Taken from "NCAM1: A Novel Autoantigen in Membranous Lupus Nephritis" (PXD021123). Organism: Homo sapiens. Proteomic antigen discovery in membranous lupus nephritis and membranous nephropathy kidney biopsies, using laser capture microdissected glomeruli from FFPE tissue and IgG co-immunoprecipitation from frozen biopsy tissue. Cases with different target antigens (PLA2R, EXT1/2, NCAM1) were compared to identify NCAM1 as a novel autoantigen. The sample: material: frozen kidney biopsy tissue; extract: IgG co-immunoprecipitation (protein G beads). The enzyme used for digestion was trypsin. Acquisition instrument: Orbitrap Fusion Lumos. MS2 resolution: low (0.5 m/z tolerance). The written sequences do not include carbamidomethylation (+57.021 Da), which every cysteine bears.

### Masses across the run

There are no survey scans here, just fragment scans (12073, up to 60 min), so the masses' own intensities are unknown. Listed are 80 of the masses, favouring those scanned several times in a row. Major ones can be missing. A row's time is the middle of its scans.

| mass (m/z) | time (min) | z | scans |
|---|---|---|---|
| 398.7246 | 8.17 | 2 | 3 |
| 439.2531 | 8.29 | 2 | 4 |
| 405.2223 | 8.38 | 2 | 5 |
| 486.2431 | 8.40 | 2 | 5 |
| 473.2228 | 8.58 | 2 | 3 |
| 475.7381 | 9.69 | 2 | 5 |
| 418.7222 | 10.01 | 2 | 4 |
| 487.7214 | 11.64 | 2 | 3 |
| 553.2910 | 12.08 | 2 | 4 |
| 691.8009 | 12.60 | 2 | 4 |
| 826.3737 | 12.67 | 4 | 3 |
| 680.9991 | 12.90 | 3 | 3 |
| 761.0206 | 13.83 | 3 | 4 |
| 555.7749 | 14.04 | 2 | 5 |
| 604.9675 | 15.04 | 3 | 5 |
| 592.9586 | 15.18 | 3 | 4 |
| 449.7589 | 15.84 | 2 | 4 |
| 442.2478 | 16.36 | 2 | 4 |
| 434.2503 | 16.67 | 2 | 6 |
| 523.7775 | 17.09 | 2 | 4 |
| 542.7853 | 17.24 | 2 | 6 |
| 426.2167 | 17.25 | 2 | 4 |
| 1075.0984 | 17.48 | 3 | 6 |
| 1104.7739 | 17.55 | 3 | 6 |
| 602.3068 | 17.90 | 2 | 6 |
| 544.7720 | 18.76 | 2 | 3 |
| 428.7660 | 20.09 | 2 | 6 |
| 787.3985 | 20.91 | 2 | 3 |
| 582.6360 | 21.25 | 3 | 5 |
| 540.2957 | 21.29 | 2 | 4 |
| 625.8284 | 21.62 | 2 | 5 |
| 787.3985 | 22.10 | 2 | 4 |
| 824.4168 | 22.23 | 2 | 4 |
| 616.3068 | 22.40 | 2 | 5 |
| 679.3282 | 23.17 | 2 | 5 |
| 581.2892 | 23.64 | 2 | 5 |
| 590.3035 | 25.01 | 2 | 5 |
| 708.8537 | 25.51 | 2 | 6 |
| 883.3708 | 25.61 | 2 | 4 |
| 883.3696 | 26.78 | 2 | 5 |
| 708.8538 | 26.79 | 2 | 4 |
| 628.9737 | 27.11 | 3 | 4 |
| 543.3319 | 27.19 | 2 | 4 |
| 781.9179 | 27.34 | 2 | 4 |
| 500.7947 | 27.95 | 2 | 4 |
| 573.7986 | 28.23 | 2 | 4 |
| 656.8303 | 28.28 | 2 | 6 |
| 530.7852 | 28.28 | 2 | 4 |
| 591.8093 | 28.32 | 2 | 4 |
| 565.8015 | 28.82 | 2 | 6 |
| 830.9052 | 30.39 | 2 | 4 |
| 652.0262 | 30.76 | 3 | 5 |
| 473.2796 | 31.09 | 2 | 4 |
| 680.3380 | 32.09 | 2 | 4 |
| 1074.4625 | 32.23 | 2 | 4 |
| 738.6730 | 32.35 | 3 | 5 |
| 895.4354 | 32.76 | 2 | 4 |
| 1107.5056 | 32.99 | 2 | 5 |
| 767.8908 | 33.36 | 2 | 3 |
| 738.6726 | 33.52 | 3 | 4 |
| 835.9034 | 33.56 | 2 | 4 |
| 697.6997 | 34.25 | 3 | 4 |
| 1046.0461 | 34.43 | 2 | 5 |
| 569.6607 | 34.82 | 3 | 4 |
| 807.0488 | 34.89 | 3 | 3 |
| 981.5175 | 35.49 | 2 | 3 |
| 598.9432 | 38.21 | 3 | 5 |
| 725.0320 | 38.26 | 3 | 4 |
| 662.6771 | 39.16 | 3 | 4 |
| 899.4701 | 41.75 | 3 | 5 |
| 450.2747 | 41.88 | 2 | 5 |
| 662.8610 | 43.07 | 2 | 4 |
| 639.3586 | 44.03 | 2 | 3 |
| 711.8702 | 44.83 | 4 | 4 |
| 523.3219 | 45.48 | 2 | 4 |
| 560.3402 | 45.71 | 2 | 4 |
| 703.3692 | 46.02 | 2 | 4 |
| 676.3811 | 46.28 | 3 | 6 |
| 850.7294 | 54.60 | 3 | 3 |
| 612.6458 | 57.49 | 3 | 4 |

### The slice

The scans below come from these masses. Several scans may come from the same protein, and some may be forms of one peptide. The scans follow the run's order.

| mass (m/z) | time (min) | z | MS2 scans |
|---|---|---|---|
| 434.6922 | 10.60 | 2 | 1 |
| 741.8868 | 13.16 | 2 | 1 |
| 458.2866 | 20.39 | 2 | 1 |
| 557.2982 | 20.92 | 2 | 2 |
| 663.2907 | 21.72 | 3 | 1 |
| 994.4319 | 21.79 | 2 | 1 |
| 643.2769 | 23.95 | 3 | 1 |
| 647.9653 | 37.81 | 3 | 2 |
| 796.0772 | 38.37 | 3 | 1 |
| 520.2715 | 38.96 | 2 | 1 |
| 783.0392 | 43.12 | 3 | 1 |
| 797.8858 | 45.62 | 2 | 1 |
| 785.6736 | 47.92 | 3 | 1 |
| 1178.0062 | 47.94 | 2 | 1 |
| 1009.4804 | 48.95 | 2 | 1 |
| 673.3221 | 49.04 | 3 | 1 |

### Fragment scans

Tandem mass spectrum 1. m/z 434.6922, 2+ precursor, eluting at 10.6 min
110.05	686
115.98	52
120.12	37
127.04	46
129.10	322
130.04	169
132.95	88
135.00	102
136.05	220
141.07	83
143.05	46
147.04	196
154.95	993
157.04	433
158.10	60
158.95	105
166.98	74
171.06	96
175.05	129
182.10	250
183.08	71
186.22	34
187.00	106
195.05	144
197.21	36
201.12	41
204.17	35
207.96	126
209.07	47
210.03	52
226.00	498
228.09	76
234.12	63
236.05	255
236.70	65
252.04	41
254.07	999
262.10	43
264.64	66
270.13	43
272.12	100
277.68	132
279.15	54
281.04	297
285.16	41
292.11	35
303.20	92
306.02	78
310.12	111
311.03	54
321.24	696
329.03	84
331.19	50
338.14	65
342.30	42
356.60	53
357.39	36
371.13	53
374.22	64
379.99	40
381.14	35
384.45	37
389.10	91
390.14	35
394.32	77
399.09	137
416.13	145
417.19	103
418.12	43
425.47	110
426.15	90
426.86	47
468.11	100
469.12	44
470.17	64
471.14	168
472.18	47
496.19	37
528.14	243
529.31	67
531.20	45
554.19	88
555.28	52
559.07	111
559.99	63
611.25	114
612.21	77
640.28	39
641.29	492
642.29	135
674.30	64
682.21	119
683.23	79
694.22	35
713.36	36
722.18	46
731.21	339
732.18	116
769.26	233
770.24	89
Putative peptide: HGGFCYK
Confidence in the match: confident
Fragment assignments: y6 at 731.21, y1-H2O at 129.10, imm. Y at 136.05, y1 at 147.04, b2 at 195.05, b4 at 399.09, y6 isotope at 732.18, y2 at 310.12, b5 at 559.07, a2 at 166.98, y5 at 674.30, y3 at 470.17, b3-H2O at 234.12, b6 at 722.18, b3 at 252.04, imm. F at 120.12, y2-H2O at 292.11

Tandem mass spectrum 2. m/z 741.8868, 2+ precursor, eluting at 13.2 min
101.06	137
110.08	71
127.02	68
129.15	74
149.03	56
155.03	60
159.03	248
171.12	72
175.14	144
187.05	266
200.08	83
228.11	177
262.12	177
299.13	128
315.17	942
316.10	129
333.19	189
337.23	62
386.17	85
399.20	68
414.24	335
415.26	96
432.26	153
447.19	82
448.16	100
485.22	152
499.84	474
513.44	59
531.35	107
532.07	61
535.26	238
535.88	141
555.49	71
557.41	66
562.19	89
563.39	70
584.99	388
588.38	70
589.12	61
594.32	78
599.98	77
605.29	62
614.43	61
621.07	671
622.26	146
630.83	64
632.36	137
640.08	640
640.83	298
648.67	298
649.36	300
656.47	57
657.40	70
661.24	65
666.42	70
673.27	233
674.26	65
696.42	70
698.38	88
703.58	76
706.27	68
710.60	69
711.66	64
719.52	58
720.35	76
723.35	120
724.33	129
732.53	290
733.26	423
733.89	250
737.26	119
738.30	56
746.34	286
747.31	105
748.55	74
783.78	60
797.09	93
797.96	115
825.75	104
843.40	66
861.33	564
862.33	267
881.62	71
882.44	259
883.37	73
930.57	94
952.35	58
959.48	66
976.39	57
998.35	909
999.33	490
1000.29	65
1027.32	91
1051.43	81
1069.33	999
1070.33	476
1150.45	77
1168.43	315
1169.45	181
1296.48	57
Putative peptide: SVQVAHDNTVVASR
Confidence in the match: confident
Fragment assignments: y10 at 1069.33, b3 at 315.17, y9 at 998.35, y8 at 861.33, y9 isotope at 999.33, y10 isotope at 1070.33, y9++ at 499.84, precursor-H2O++ at 733.26, y11++ at 584.99, b4 at 414.24, y11 at 1168.43, y12++ at 648.67, y7 at 746.34, y8 isotope at 862.33, b2 at 187.05, a2 at 159.03, y10++ at 535.26, y3 at 333.19, y11 isotope at 1169.45, y2 at 262.12, y4 at 432.26, b5 at 485.22, y1 at 175.14, y6 at 632.36, b7 at 737.26, y5 at 531.35, y7 isotope at 747.31, b4 isotope at 415.26, y13++ at 698.38, a4 at 386.17, b10 at 1051.43, a6 at 594.32, b7-NH3 at 720.35, imm. H at 110.08, y8-H2O at 843.40, b6-NH3 at 605.29, y6-H2O at 614.43, b9 at 952.35, y12 at 1296.48, b7 isotope at 738.30

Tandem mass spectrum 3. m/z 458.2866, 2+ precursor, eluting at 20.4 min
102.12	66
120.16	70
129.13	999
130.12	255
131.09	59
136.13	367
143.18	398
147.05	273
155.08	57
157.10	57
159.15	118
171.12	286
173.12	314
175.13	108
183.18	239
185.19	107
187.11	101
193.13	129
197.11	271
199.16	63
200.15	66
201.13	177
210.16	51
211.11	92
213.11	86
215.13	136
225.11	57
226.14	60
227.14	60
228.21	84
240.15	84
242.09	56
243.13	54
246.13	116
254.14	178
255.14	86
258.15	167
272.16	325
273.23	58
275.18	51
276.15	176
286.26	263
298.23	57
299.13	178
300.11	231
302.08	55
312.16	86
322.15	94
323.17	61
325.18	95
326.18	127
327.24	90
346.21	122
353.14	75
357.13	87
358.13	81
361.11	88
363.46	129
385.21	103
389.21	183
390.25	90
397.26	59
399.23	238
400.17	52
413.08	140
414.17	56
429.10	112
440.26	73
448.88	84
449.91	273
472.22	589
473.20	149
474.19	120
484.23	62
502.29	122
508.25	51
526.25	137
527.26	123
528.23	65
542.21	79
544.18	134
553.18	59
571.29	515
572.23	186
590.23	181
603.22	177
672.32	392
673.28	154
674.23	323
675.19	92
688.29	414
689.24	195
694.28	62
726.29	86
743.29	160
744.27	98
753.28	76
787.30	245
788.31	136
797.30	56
Putative peptide: KVWLIEK
Confidence in the match: confident
Fragment assignments: y1-H2O at 129.13, y5 at 688.29, y1 at 147.05, y6 at 787.30, y5 isotope at 689.24, y3 at 389.21, y2 at 276.15, y6 isotope at 788.31, y4 at 502.29, imm. W at 159.15, b2-NH3 at 211.11, b2 at 228.21, a2 at 200.15, y4-H2O at 484.23, b3-NH3 at 397.26, b2-H2O at 210.16

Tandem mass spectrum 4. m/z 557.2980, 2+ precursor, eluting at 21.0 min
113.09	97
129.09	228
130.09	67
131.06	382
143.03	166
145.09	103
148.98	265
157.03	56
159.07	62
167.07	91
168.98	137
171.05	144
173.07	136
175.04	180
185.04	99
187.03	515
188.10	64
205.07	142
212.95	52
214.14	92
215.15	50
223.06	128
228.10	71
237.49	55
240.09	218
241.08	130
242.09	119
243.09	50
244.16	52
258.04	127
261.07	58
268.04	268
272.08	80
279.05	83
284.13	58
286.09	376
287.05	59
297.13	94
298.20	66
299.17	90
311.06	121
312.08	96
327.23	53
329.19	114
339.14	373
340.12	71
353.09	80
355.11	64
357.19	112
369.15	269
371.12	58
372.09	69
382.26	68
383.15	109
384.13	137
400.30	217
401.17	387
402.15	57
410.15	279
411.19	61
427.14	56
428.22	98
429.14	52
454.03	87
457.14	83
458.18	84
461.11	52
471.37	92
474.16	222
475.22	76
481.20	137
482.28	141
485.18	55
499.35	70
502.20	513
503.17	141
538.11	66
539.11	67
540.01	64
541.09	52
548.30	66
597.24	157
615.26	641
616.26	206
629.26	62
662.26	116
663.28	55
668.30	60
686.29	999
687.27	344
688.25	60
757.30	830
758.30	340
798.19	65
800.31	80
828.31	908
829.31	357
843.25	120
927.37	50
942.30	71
Putative peptide: EGVAAALTPER
Confidence in the match: confident
Fragment assignments: y6 at 686.29, y8 at 828.31, y7 at 757.30, y5 at 615.26, b2 at 187.03, y4 at 502.20, y3 at 401.17, b3 at 286.09, b4-H2O at 339.14, y8 isotope at 829.31, y6 isotope at 687.27, y7 isotope at 758.30, b5-H2O at 410.15, b3-H2O at 268.04, y5 isotope at 616.26, y1 at 175.04, y5-H2O at 597.24, y4 isotope at 503.17, y3-NH3 at 384.13, b2-H2O at 168.98, b6-H2O at 481.20, a3 at 258.04, a4 at 329.19, b4 at 357.19, y3-H2O at 383.15, b5 at 428.22, precursor-H2O++ at 548.30, a2 at 159.07, b5-H2O isotope at 411.19, y6-H2O at 668.30, y3 isotope at 402.15, y1-H2O at 157.03, y4-NH3 at 485.18, y9 at 927.37

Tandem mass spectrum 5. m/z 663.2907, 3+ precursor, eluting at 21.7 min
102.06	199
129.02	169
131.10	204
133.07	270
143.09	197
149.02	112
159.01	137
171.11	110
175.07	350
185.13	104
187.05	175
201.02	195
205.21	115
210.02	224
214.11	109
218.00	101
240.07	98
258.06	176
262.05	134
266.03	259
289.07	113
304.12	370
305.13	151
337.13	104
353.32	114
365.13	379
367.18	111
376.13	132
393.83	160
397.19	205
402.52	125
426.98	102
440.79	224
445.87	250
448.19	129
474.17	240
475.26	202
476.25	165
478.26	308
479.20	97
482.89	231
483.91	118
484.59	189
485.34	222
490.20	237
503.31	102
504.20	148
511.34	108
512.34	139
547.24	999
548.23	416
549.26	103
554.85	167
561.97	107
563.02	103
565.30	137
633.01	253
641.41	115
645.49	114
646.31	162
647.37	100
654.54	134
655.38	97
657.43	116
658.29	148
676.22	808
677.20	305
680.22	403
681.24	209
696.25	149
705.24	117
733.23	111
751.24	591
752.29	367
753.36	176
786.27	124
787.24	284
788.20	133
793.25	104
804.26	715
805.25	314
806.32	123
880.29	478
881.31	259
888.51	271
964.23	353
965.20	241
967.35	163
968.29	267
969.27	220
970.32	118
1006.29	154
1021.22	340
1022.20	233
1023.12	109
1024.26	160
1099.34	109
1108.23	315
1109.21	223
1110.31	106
Putative peptide: AGHVLSDAESGCQEGWER
Confidence in the match: confident
Fragment assignments: y4 at 547.24, y5 at 676.22, y6 at 804.26, b8 at 751.24, b9 at 880.29, y4 isotope at 548.23, b7 at 680.22, b4 at 365.13, y2 at 304.12, b8 isotope at 752.29, y7 at 964.23, y1 at 175.07, y8 at 1021.22, y9 at 1108.23, y6 isotope at 805.25, b5 at 478.26, y5 isotope at 677.20, y6-NH3 at 787.24, b3 at 266.03, b9 isotope at 881.31, y7 isotope at 965.20, y3 at 490.20, y8 isotope at 1022.20, b9++ at 440.79, y9 isotope at 1109.21, b7 isotope at 681.24, b2 at 129.02, y9++ at 554.85, b10 at 967.35, b6 at 565.30, imm. W at 159.01, y6-NH3 isotope at 788.20, b8++ at 376.13, y6-H2O at 786.27, b8-H2O at 733.23, a4 at 337.13, b5 isotope at 479.20

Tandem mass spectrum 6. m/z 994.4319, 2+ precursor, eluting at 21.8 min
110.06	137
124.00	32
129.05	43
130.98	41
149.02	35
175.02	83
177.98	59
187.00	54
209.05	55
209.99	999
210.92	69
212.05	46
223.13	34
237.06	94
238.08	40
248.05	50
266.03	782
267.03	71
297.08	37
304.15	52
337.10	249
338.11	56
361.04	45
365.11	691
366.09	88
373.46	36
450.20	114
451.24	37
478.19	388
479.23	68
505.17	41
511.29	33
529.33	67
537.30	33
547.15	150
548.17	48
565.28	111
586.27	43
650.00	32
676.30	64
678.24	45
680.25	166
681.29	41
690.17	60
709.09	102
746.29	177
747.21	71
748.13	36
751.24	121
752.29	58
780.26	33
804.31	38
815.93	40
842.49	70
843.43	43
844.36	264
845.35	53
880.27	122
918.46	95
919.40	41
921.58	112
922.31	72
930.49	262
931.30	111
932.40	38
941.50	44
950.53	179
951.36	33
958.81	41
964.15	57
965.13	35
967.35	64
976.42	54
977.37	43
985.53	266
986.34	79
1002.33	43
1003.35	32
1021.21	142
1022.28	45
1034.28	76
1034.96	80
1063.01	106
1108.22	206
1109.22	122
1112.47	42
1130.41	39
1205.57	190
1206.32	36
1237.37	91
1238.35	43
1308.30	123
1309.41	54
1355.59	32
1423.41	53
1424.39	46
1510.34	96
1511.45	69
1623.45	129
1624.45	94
The same neutral mass as scan 5, at another charge and at about the same time. The peaks in common include scan 5's b10, y1, y2, y5, y6, y7, y8 and y9.
Putative peptide: AGHVLSDAESGCQEGWER
Confidence in the match: confident
Fragment assignments: b3 at 266.03, b4 at 365.11, b5 at 478.19, precursor-H2O++ at 985.53, y16++ at 930.49, a4 at 337.10, y9 at 1108.22, b7 at 680.25, y4 or b6-H2O at 547.15, y8 at 1021.21, imm. H at 110.06, y14 at 1623.45, y11 at 1308.30, b9 at 880.27, y9 isotope at 1109.22, b8 at 751.24, a5 at 450.20, b6 at 565.28, y13 at 1510.34, y14 isotope at 1624.45, y10 at 1237.37, b4 isotope at 366.09, y1 at 175.02, y13 isotope at 1511.45, b5 isotope at 479.23, b10 at 967.35, y5 at 676.30, b8 isotope at 752.29, y7 at 964.15, y11 isotope at 1309.41, y2 at 304.15, b3-H2O at 248.05, y8 isotope at 1022.28, b2 at 129.05, y10 isotope at 1238.35, b7 isotope at 681.29, y17++ at 958.81, y6 at 804.31, y7 isotope at 965.13

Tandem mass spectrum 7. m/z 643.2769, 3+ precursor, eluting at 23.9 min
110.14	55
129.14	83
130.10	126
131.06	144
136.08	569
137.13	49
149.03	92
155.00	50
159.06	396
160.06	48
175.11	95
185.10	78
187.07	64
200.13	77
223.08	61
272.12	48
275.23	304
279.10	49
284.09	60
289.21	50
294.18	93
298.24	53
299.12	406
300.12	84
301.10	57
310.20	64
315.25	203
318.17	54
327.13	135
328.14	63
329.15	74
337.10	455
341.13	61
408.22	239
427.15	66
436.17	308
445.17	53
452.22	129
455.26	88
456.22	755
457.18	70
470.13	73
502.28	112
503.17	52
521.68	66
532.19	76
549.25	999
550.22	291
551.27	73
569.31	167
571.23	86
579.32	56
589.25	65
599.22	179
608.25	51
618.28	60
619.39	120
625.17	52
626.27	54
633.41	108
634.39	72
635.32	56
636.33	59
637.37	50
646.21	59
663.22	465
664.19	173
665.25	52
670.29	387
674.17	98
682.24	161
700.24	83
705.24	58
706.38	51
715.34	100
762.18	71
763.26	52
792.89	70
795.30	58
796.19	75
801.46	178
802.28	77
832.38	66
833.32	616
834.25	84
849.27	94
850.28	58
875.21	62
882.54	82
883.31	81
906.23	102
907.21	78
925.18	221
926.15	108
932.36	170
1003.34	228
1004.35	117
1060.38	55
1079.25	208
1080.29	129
Putative peptide: YYATHCEPGWNPYNR
Confidence in the match: confident
Fragment assignments: y4 at 549.25, imm. Y at 136.08, y5 at 663.22, a2 at 299.12, imm. W at 159.06, y4++ at 275.23, y4 isotope at 550.22, y8 at 1003.34, b7 at 925.18, b9 at 1079.25, y13++ at 801.46, y5 isotope at 664.19, b2 at 327.13, y3 at 452.22, b9 isotope at 1080.29, y8 isotope at 1004.35, y8++ at 502.28, b10++ at 633.41, b7 isotope at 926.15, y7 at 906.23, y11++ at 715.34, y1 at 175.11, y6 at 849.27, b6 at 796.19, b5 at 636.33, y6 isotope at 850.28, y2 at 289.21

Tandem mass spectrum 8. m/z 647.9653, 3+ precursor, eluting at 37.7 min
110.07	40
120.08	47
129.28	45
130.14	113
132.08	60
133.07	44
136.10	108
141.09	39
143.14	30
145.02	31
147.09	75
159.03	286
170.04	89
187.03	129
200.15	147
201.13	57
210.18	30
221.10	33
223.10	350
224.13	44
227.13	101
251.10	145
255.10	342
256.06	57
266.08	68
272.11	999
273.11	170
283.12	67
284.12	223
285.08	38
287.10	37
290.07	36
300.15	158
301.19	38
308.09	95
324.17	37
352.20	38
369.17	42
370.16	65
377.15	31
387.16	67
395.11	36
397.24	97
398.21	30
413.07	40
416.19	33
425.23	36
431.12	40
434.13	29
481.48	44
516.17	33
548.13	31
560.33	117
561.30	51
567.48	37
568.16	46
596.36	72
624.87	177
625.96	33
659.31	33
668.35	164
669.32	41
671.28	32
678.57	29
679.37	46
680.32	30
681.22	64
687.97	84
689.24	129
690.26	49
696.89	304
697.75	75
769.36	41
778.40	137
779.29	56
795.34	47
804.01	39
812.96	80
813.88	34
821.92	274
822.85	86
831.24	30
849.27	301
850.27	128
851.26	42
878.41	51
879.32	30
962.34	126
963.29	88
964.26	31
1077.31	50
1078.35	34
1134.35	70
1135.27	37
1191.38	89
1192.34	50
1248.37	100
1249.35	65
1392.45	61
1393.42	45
Putative peptide: WISYGSGGGDICEYLHK
Confidence in the match: confident
Fragment assignments: a2 at 272.11, y13++ at 696.89, y6 at 849.27, imm. W at 159.03, y15++ at 821.92, y2 at 284.12, y11++ at 624.87, y12++ at 668.35, b2 at 300.15, y14++ at 778.40, y5 at 689.24, y6 isotope at 850.27, y7 at 962.34, y4 at 560.33, y1-NH3 at 130.14, imm. Y at 136.10, y11 at 1248.37, y3 at 397.24, y10 at 1191.38, y7 isotope at 963.29, y13-H2O++ at 687.97, y1 at 147.09, y10++ at 596.36, y9 at 1134.35, y2-H2O at 266.08, b3 at 387.16, y11 isotope at 1249.35, y13 at 1392.45, y4 isotope at 561.30, y16++ at 878.41, y10 isotope at 1192.34, y8 at 1077.31, y5 isotope at 690.26, y13 isotope at 1393.42, b3-H2O at 369.17, imm. H at 110.07, y9 isotope at 1135.27, y8 isotope at 1078.35, y5-H2O at 671.28, y3 isotope at 398.21

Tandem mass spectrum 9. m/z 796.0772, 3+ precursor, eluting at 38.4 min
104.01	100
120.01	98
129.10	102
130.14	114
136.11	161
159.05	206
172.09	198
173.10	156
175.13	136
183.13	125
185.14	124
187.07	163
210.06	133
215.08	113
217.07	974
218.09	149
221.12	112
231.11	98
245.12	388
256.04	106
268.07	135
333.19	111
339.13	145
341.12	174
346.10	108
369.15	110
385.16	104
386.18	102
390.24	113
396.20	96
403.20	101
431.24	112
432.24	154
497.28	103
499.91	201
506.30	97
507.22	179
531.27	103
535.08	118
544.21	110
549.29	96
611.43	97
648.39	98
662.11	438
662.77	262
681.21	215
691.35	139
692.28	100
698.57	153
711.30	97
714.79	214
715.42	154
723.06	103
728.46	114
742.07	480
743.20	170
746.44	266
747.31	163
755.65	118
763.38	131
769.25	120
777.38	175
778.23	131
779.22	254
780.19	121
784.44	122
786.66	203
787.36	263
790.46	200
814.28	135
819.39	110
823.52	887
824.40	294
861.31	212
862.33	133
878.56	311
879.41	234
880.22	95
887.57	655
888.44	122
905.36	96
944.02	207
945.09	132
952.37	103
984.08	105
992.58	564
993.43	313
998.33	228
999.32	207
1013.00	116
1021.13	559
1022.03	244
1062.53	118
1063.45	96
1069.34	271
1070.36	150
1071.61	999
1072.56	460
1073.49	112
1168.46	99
Compared with scan 2, this peptide measures about 903.45 Da heavier. The peaks in common include that scan's y4, y5, y7, y8, y9, y10, y11 and y13++.
Putative peptide: MITGPLQYSVQVAHDNTVVASR
Confidence in the match: confident
Fragment assignments: y20++ at 1071.61, a2 at 217.07, y15++ at 823.52, y16++ at 887.57, y18++ at 992.58, y19++ at 1021.13, y14++ at 742.07, y18+++ at 662.11, b2 at 245.12, y10 at 1069.34, y7 at 746.44, y9 at 998.33, y8 at 861.31, y17++ at 944.02, y7 isotope at 747.31, imm. Y at 136.11, y4 at 432.24, y13++ at 698.57, y10 isotope at 1070.36, y1 at 175.13, y8 isotope at 862.33, b14++ at 763.38, y3 at 333.19, b3 at 346.10, y5 at 531.27, b4 at 403.20, imm. M at 104.01, y11 at 1168.46

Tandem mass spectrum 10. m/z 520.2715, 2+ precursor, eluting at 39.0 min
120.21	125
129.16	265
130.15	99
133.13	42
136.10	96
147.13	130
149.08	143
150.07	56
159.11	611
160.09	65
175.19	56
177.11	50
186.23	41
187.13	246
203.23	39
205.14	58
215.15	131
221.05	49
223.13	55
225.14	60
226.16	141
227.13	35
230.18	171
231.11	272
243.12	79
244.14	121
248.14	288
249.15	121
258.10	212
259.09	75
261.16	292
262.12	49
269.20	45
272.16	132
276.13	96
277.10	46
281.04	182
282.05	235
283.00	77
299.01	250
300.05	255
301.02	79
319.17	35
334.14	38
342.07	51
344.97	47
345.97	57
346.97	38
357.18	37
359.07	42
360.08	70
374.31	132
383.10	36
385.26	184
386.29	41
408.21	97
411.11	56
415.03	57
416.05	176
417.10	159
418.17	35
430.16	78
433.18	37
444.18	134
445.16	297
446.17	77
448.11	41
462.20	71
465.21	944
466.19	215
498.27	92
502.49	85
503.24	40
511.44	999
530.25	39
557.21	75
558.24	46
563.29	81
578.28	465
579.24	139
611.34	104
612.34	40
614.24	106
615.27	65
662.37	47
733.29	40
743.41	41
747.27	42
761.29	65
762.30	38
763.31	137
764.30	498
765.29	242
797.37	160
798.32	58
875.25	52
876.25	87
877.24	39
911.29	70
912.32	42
Putative peptide: QFWIGFNK
Confidence in the match: confident
Fragment assignments: precursor-H2O++ at 511.44, y4 at 465.21, imm. W at 159.11, y6 at 764.30, y5 at 578.28, b3-NH3 at 445.16, y2 at 261.16, a2 at 248.14, y1-H2O at 129.16, y6 isotope at 765.29, y4 isotope at 466.19, b2-H2O at 258.10, y5 isotope at 579.24, b3-H2O at 444.18, y1 at 147.13, imm. F at 120.21, y2-NH3 at 244.14, b5-H2O at 614.24, y3 at 408.21, b2 at 276.13, y2-H2O at 243.12, b3-NH3 isotope at 446.17, b4-H2O at 557.21, b3 at 462.20, b6-H2O at 761.29

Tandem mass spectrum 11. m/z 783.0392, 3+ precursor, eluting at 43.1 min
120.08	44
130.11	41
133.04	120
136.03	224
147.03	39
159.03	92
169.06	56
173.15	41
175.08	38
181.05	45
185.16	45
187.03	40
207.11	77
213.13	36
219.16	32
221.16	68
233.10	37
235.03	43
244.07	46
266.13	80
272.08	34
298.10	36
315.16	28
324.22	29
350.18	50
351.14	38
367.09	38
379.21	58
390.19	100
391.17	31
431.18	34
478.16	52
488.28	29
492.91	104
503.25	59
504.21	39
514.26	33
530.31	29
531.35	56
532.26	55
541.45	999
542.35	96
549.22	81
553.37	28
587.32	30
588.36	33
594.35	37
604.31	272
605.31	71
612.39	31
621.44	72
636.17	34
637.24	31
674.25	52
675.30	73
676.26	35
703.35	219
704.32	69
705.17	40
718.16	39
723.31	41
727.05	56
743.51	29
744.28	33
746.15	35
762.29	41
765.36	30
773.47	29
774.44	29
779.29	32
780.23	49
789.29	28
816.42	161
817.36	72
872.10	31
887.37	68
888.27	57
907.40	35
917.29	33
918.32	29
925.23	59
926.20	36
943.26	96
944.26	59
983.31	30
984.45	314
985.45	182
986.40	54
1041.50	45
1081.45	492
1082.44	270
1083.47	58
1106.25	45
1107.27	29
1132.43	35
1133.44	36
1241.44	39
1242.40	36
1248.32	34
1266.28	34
Putative peptide: SFDQASSGYYCPPALVTITNR
Confidence in the match: confident
Fragment assignments: y10++ at 541.45, y10 at 1081.45, y9 at 984.45, y5 at 604.31, y10 isotope at 1082.44, imm. Y at 136.03, y6 at 703.35, y9 isotope at 985.45, y7 at 816.42, y9++ at 492.91, y3 at 390.19, b9 at 943.26, b5 at 549.22, a2 at 207.11, y7 isotope at 817.36, y5 isotope at 605.31, y6 isotope at 704.32, y8 at 887.37, b9 isotope at 944.26, y4 at 503.25, b4 at 478.16, b3 at 350.18, b8 at 780.23, b10 at 1106.25, imm. F at 120.08, b2 at 235.03, b7 at 723.31, b8-H2O at 762.29, y1 at 175.08, b11 at 1266.28, b6 at 636.17, y3 isotope at 391.17, b10 isotope at 1107.27

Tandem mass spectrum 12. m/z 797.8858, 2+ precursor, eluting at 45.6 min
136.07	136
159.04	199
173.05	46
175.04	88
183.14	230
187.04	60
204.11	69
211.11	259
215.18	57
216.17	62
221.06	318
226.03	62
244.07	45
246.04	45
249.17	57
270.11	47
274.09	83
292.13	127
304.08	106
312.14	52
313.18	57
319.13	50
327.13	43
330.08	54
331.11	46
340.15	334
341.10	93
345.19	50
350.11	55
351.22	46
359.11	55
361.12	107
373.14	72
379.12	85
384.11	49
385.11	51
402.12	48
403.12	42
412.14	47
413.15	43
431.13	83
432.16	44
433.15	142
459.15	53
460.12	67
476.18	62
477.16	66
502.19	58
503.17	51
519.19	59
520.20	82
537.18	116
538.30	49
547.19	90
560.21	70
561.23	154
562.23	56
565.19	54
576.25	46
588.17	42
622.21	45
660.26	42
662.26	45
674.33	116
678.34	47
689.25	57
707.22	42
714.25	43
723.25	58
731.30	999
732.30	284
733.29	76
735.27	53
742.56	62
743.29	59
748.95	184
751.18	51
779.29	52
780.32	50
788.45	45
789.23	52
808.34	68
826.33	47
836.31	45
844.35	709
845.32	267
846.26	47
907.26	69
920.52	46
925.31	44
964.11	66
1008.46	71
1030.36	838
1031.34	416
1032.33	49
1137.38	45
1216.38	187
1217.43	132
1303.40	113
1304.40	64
Putative peptide: YGASWWIGLQEER
Confidence in the match: confident
Fragment assignments: y6 at 731.30, y8 at 1030.36, y7 at 844.35, y8 isotope at 1031.34, b2 at 221.06, y6 isotope at 732.30, y7 isotope at 845.32, imm. W at 159.04, y4 at 561.23, y3 at 433.15, b3 at 292.13, a5 at 537.18, y5 at 674.33, b4-H2O at 361.12, y2 at 304.08, b5-H2O at 547.19, y1 at 175.04, b4 at 379.12, b3-H2O at 274.09, a6 at 723.25, y4 isotope at 562.23, b5 at 565.19, b6 at 751.18, y7-H2O at 826.33, a7 at 836.31, y6-NH3 at 714.25

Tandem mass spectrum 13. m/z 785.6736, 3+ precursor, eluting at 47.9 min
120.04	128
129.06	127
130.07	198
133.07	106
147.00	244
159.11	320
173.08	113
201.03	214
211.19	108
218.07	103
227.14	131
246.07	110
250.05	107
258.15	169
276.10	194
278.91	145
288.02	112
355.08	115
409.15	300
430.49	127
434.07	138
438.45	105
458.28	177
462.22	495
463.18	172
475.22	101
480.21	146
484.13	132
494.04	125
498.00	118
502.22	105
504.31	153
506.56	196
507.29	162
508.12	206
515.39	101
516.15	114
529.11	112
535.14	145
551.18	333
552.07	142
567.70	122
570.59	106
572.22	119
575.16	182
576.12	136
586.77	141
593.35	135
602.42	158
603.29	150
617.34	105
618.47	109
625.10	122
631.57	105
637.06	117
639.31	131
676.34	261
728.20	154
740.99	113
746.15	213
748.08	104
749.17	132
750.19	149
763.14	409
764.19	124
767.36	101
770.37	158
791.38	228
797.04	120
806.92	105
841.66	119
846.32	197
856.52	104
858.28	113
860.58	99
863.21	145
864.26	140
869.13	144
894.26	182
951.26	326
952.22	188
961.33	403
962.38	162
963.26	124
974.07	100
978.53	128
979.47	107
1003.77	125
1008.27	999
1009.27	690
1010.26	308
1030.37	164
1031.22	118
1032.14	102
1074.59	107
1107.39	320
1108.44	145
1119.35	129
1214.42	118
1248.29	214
Putative peptide: WGFCPDPTSAEVGCDTIWEK
Confidence in the match: confident
Fragment assignments: y8 at 1008.27, y8 isotope at 1009.27, y3 at 462.22, b6 at 763.14, b8 at 961.33, b4 at 551.18, y7 at 951.26, imm. W at 159.11, y9 at 1107.39, y5 at 676.34, y1 at 147.00, y6 at 791.38, b11 at 1248.29, y2 at 276.10, y7 isotope at 952.22, y4 at 575.16, y3 isotope at 463.18, b8 isotope at 962.38, y9 isotope at 1108.44, b4 isotope at 552.07, b10 at 1119.35, imm. F at 120.04, b6 isotope at 764.19, y14++ at 797.04

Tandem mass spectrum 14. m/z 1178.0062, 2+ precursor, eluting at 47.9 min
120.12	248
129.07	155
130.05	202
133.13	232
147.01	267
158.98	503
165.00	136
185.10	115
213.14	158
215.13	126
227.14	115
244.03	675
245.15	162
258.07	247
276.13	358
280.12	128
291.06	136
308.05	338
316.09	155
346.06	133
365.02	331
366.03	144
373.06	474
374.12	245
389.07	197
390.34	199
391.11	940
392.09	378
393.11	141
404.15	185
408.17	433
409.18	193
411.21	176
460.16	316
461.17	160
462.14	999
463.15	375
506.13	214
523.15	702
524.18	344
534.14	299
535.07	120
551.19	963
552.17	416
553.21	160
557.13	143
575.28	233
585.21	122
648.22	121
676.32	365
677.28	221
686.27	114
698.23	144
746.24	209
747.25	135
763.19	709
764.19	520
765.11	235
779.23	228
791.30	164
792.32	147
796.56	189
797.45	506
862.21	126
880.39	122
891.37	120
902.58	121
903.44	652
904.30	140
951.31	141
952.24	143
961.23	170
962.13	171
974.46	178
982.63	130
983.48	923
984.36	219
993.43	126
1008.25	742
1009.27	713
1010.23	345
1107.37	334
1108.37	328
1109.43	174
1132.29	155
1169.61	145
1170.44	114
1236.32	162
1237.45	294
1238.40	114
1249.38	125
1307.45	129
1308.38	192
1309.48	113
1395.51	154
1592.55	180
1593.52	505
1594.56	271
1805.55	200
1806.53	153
The same neutral mass as scan 13, in a different charge state and at about the same time. Recurring here: scan 13's y2, y3, y4, y5, y6, y7, y8 and y9.
Putative peptide: WGFCPDPTSAEVGCDTIWEK
Confidence in the match: confident
Fragment assignments: y3 at 462.14, b4 at 551.19, b3 at 391.11, y8 at 1008.25, b6 at 763.19, a4 at 523.15, b2 at 244.03, b3-H2O at 373.06, b4 isotope at 552.17, y3 isotope at 463.15, y5 at 676.32, y2 at 276.13, y9 at 1107.37, y1 at 147.01, imm. F at 120.12, y2-H2O at 258.07, y4 at 575.28, y1-NH3 at 130.05, y14 at 1592.55, b8 at 961.23, y6 at 791.30, y1-H2O at 129.07, y7 at 951.31, y11 at 1307.45, b5 at 648.22

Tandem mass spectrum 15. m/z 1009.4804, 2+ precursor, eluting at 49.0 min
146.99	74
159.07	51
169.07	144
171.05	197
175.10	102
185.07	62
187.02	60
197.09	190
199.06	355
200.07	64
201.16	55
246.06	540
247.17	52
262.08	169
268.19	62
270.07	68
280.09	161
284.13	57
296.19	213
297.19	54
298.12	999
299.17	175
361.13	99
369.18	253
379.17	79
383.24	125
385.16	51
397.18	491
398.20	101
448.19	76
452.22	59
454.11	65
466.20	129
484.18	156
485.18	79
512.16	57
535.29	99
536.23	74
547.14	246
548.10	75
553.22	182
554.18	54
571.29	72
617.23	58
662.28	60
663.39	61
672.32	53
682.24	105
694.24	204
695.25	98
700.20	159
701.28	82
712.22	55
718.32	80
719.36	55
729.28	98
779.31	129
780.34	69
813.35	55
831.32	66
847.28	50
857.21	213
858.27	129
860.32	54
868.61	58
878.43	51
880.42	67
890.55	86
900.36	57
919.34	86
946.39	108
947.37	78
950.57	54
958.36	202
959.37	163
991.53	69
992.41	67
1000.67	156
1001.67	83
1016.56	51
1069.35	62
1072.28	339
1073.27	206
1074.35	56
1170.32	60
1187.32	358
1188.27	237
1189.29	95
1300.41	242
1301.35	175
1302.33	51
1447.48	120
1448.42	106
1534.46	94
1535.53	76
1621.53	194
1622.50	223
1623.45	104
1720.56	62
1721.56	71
Putative peptide: TPVVSSFLDNTYFGEDAR
Confidence in the match: confident
Fragment assignments: b3 at 298.12, y2 at 246.06, b4 at 397.18, y10 at 1187.32, b2 at 199.06, y9 at 1072.28, a4 at 369.18, y5 at 547.14, y11 at 1300.41, y10 isotope at 1188.27, y14 isotope at 1622.50, y7 at 857.21, y9 isotope at 1073.27, y6 at 694.24, y8 at 958.36, a2 at 171.05, y14 at 1621.53, b6-H2O at 553.22, y11 isotope at 1301.35, b3-H2O at 280.09, b7-H2O at 700.20, b5 at 484.18, precursor-H2O++ at 1000.67, y7 isotope at 858.27, b5-H2O at 466.20, y12 at 1447.48, b9 at 946.39, y12 isotope at 1448.42, y1 at 175.10, b4 isotope at 398.20, y3 at 361.13, y6 isotope at 695.25, y13 at 1534.46, b7-H2O isotope at 701.28, b7 at 718.32, b4-H2O at 379.17, b9 isotope at 947.37, y13 isotope at 1535.53, y5 isotope at 548.10, b6 at 571.29, y15 isotope at 1721.56, a3 at 270.07, b8 at 831.32, y15 at 1720.56, y10-NH3 at 1170.32, b8-H2O at 813.35

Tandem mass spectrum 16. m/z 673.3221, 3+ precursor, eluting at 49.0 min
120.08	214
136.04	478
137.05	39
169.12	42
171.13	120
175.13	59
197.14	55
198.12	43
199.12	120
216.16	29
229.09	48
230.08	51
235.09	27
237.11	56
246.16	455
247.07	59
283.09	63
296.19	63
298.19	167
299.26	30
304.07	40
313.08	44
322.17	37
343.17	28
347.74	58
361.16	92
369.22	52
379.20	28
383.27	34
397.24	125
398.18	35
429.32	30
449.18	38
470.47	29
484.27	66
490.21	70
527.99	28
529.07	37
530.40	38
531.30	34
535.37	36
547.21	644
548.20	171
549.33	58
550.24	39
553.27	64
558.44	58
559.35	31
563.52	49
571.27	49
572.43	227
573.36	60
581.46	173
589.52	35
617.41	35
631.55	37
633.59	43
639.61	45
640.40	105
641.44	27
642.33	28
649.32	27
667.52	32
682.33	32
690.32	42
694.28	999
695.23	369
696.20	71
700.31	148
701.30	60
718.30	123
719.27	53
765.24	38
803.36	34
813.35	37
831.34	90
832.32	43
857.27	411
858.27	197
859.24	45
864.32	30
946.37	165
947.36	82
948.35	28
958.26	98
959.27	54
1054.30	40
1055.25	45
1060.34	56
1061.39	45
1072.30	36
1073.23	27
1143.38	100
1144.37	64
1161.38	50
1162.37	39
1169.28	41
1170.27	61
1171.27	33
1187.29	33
The same neutral mass as scan 15, in a different charge state and at about the same time. The peaks in common include that scan's b9, y1, y2, y3, y5, y6, y7 and y8.
Putative peptide: TPVVSSFLDNTYFGEDAR
Confidence in the match: confident
Fragment assignments: y6 at 694.28, y5 at 547.21, imm. Y at 136.04, y2 at 246.16, y7 at 857.27, y6 isotope at 695.23, b11-H2O++ at 572.43, imm. F at 120.08, y7 isotope at 858.27, b11++ at 581.46, y5 isotope at 548.20, b3 at 298.19, b9 at 946.37, b7-H2O at 700.31, b4 at 397.24, b7 at 718.30, a2 at 171.13, b2 at 199.12, y8 at 958.26, y3 at 361.16, b8 at 831.34, b9 isotope at 947.36, y4 at 490.21, b5 at 484.27, b6-H2O at 553.27, b7-H2O isotope at 701.30, y1 at 175.13, y8 isotope at 959.27, b7 isotope at 719.27, b6 at 571.27, y2-NH3 at 229.09, b8 isotope at 832.32, b4 isotope at 398.18, y3-H2O at 343.17, b4-H2O at 379.20

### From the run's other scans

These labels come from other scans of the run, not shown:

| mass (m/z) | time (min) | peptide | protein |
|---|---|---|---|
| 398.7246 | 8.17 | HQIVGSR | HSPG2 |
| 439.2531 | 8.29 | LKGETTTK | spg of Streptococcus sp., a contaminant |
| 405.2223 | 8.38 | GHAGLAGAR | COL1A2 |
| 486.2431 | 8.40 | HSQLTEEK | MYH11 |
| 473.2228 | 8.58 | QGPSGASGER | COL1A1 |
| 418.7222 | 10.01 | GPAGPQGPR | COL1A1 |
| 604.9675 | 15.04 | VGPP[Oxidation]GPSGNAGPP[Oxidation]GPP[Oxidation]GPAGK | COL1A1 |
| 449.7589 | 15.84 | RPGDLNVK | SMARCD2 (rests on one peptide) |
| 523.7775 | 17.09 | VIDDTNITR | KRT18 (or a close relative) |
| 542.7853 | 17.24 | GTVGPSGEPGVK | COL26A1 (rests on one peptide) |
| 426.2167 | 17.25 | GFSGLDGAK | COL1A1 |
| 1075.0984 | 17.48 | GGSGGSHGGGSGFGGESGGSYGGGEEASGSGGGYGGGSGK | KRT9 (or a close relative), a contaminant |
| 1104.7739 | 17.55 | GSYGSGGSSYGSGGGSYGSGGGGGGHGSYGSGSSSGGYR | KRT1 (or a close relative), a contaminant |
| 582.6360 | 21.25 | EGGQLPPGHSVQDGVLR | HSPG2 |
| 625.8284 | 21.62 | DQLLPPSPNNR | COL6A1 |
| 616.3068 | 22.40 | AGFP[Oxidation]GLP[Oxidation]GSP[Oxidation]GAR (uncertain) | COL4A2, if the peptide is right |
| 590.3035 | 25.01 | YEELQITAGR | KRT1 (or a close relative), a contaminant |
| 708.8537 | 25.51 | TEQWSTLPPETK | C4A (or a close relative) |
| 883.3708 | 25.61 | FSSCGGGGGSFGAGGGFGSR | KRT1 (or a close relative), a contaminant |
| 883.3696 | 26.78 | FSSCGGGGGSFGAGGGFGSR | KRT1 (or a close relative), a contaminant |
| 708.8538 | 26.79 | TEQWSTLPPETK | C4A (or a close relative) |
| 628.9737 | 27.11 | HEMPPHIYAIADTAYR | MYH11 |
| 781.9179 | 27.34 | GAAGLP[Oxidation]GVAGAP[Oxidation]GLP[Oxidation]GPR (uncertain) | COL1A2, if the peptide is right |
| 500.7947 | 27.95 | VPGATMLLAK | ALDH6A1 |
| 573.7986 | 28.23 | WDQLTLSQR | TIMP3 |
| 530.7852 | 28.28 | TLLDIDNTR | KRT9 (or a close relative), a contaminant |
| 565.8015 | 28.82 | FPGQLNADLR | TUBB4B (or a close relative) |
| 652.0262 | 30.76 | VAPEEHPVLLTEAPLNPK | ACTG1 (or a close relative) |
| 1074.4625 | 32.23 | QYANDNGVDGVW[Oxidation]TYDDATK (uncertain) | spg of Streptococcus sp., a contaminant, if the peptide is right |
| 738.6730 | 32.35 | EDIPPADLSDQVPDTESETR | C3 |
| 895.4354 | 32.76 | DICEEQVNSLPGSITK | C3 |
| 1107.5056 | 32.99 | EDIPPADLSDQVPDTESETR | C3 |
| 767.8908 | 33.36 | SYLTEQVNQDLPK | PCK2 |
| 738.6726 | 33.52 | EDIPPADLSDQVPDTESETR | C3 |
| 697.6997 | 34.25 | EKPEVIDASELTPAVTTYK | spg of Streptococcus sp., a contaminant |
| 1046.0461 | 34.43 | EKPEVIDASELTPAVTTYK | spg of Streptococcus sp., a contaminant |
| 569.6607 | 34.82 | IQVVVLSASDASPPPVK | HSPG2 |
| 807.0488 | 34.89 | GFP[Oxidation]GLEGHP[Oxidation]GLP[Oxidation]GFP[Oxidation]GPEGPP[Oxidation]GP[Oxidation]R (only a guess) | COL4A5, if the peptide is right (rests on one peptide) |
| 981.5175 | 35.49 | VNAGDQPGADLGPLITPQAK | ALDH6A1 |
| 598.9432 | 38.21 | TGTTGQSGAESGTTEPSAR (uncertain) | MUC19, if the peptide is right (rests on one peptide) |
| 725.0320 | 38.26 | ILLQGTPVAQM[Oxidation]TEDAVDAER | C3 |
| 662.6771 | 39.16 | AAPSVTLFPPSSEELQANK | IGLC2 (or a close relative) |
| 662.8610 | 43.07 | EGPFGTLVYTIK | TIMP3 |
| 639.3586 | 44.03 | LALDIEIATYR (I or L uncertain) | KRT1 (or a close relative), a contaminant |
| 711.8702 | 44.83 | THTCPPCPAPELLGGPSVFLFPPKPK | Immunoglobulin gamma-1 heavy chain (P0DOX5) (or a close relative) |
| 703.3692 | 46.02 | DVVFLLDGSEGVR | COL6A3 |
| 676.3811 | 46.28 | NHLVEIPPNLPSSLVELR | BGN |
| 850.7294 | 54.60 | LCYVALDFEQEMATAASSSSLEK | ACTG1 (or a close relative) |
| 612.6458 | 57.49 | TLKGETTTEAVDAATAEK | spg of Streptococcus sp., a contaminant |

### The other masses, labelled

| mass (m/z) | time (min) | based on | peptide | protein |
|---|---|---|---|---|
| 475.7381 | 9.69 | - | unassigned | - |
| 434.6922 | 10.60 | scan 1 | HGGFCYK | PLA2R1 |
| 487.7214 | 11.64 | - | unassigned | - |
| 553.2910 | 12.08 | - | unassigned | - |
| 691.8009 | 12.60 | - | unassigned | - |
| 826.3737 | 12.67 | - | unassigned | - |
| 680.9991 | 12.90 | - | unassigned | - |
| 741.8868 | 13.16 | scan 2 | SVQVAHDNTVVASR | PLA2R1 |
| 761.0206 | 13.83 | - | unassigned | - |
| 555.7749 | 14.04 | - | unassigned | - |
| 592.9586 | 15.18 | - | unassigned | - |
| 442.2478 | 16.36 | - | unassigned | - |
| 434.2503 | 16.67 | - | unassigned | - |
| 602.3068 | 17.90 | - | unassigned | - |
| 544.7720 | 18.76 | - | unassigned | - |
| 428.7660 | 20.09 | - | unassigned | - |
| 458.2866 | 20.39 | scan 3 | KVWLIEK | PLA2R1 |
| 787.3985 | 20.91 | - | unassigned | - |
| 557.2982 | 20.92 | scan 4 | EGVAAALTPER | PLA2R1 |
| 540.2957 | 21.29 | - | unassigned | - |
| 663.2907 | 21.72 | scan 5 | AGHVLSDAESGCQEGWER | PLA2R1 |
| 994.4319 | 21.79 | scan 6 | AGHVLSDAESGCQEGWER | PLA2R1 |
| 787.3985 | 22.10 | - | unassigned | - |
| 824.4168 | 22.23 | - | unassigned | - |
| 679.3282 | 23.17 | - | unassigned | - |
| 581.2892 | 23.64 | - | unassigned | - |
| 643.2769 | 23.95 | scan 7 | YYATHCEPGWNPYNR | PLA2R1 |
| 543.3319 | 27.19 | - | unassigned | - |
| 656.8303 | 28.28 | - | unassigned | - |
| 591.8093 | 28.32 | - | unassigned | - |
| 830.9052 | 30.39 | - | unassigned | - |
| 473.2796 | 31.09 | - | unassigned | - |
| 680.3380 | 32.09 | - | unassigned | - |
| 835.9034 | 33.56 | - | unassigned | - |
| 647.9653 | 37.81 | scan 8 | WISYGSGGGDICEYLHK | PLA2R1 |
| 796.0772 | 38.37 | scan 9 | MITGPLQYSVQVAHDNTVVASR | PLA2R1 |
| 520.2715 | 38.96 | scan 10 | QFWIGFNK | PLA2R1 |
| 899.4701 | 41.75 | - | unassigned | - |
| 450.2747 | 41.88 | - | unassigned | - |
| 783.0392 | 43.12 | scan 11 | SFDQASSGYYCPPALVTITNR | PLA2R1 |
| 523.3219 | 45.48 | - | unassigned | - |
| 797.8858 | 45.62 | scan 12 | YGASWWIGLQEER | PLA2R1 |
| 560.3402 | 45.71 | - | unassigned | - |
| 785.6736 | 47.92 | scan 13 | WGFCPDPTSAEVGCDTIWEK | PLA2R1 |
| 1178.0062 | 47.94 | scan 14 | WGFCPDPTSAEVGCDTIWEK | PLA2R1 |
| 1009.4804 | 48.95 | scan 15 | TPVVSSFLDNTYFGEDAR | PLA2R1 |
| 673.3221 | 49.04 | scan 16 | TPVVSSFLDNTYFGEDAR | PLA2R1 |

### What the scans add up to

- Scans 1, 2, 3, 4, 5, 6, 7, 8, 9, 10, 11, 12, 13, 14, 15 and 16: 13 peptides of Secretory phospholipase A2 receptor (PLA2R1, Q13018). These scans cover residues 21-31, 121-142, 148-164, 216-235, 373-387, 504-528, 535-555, 733-740, 755-772, 869-881 and 941-947 of its 1463 residues.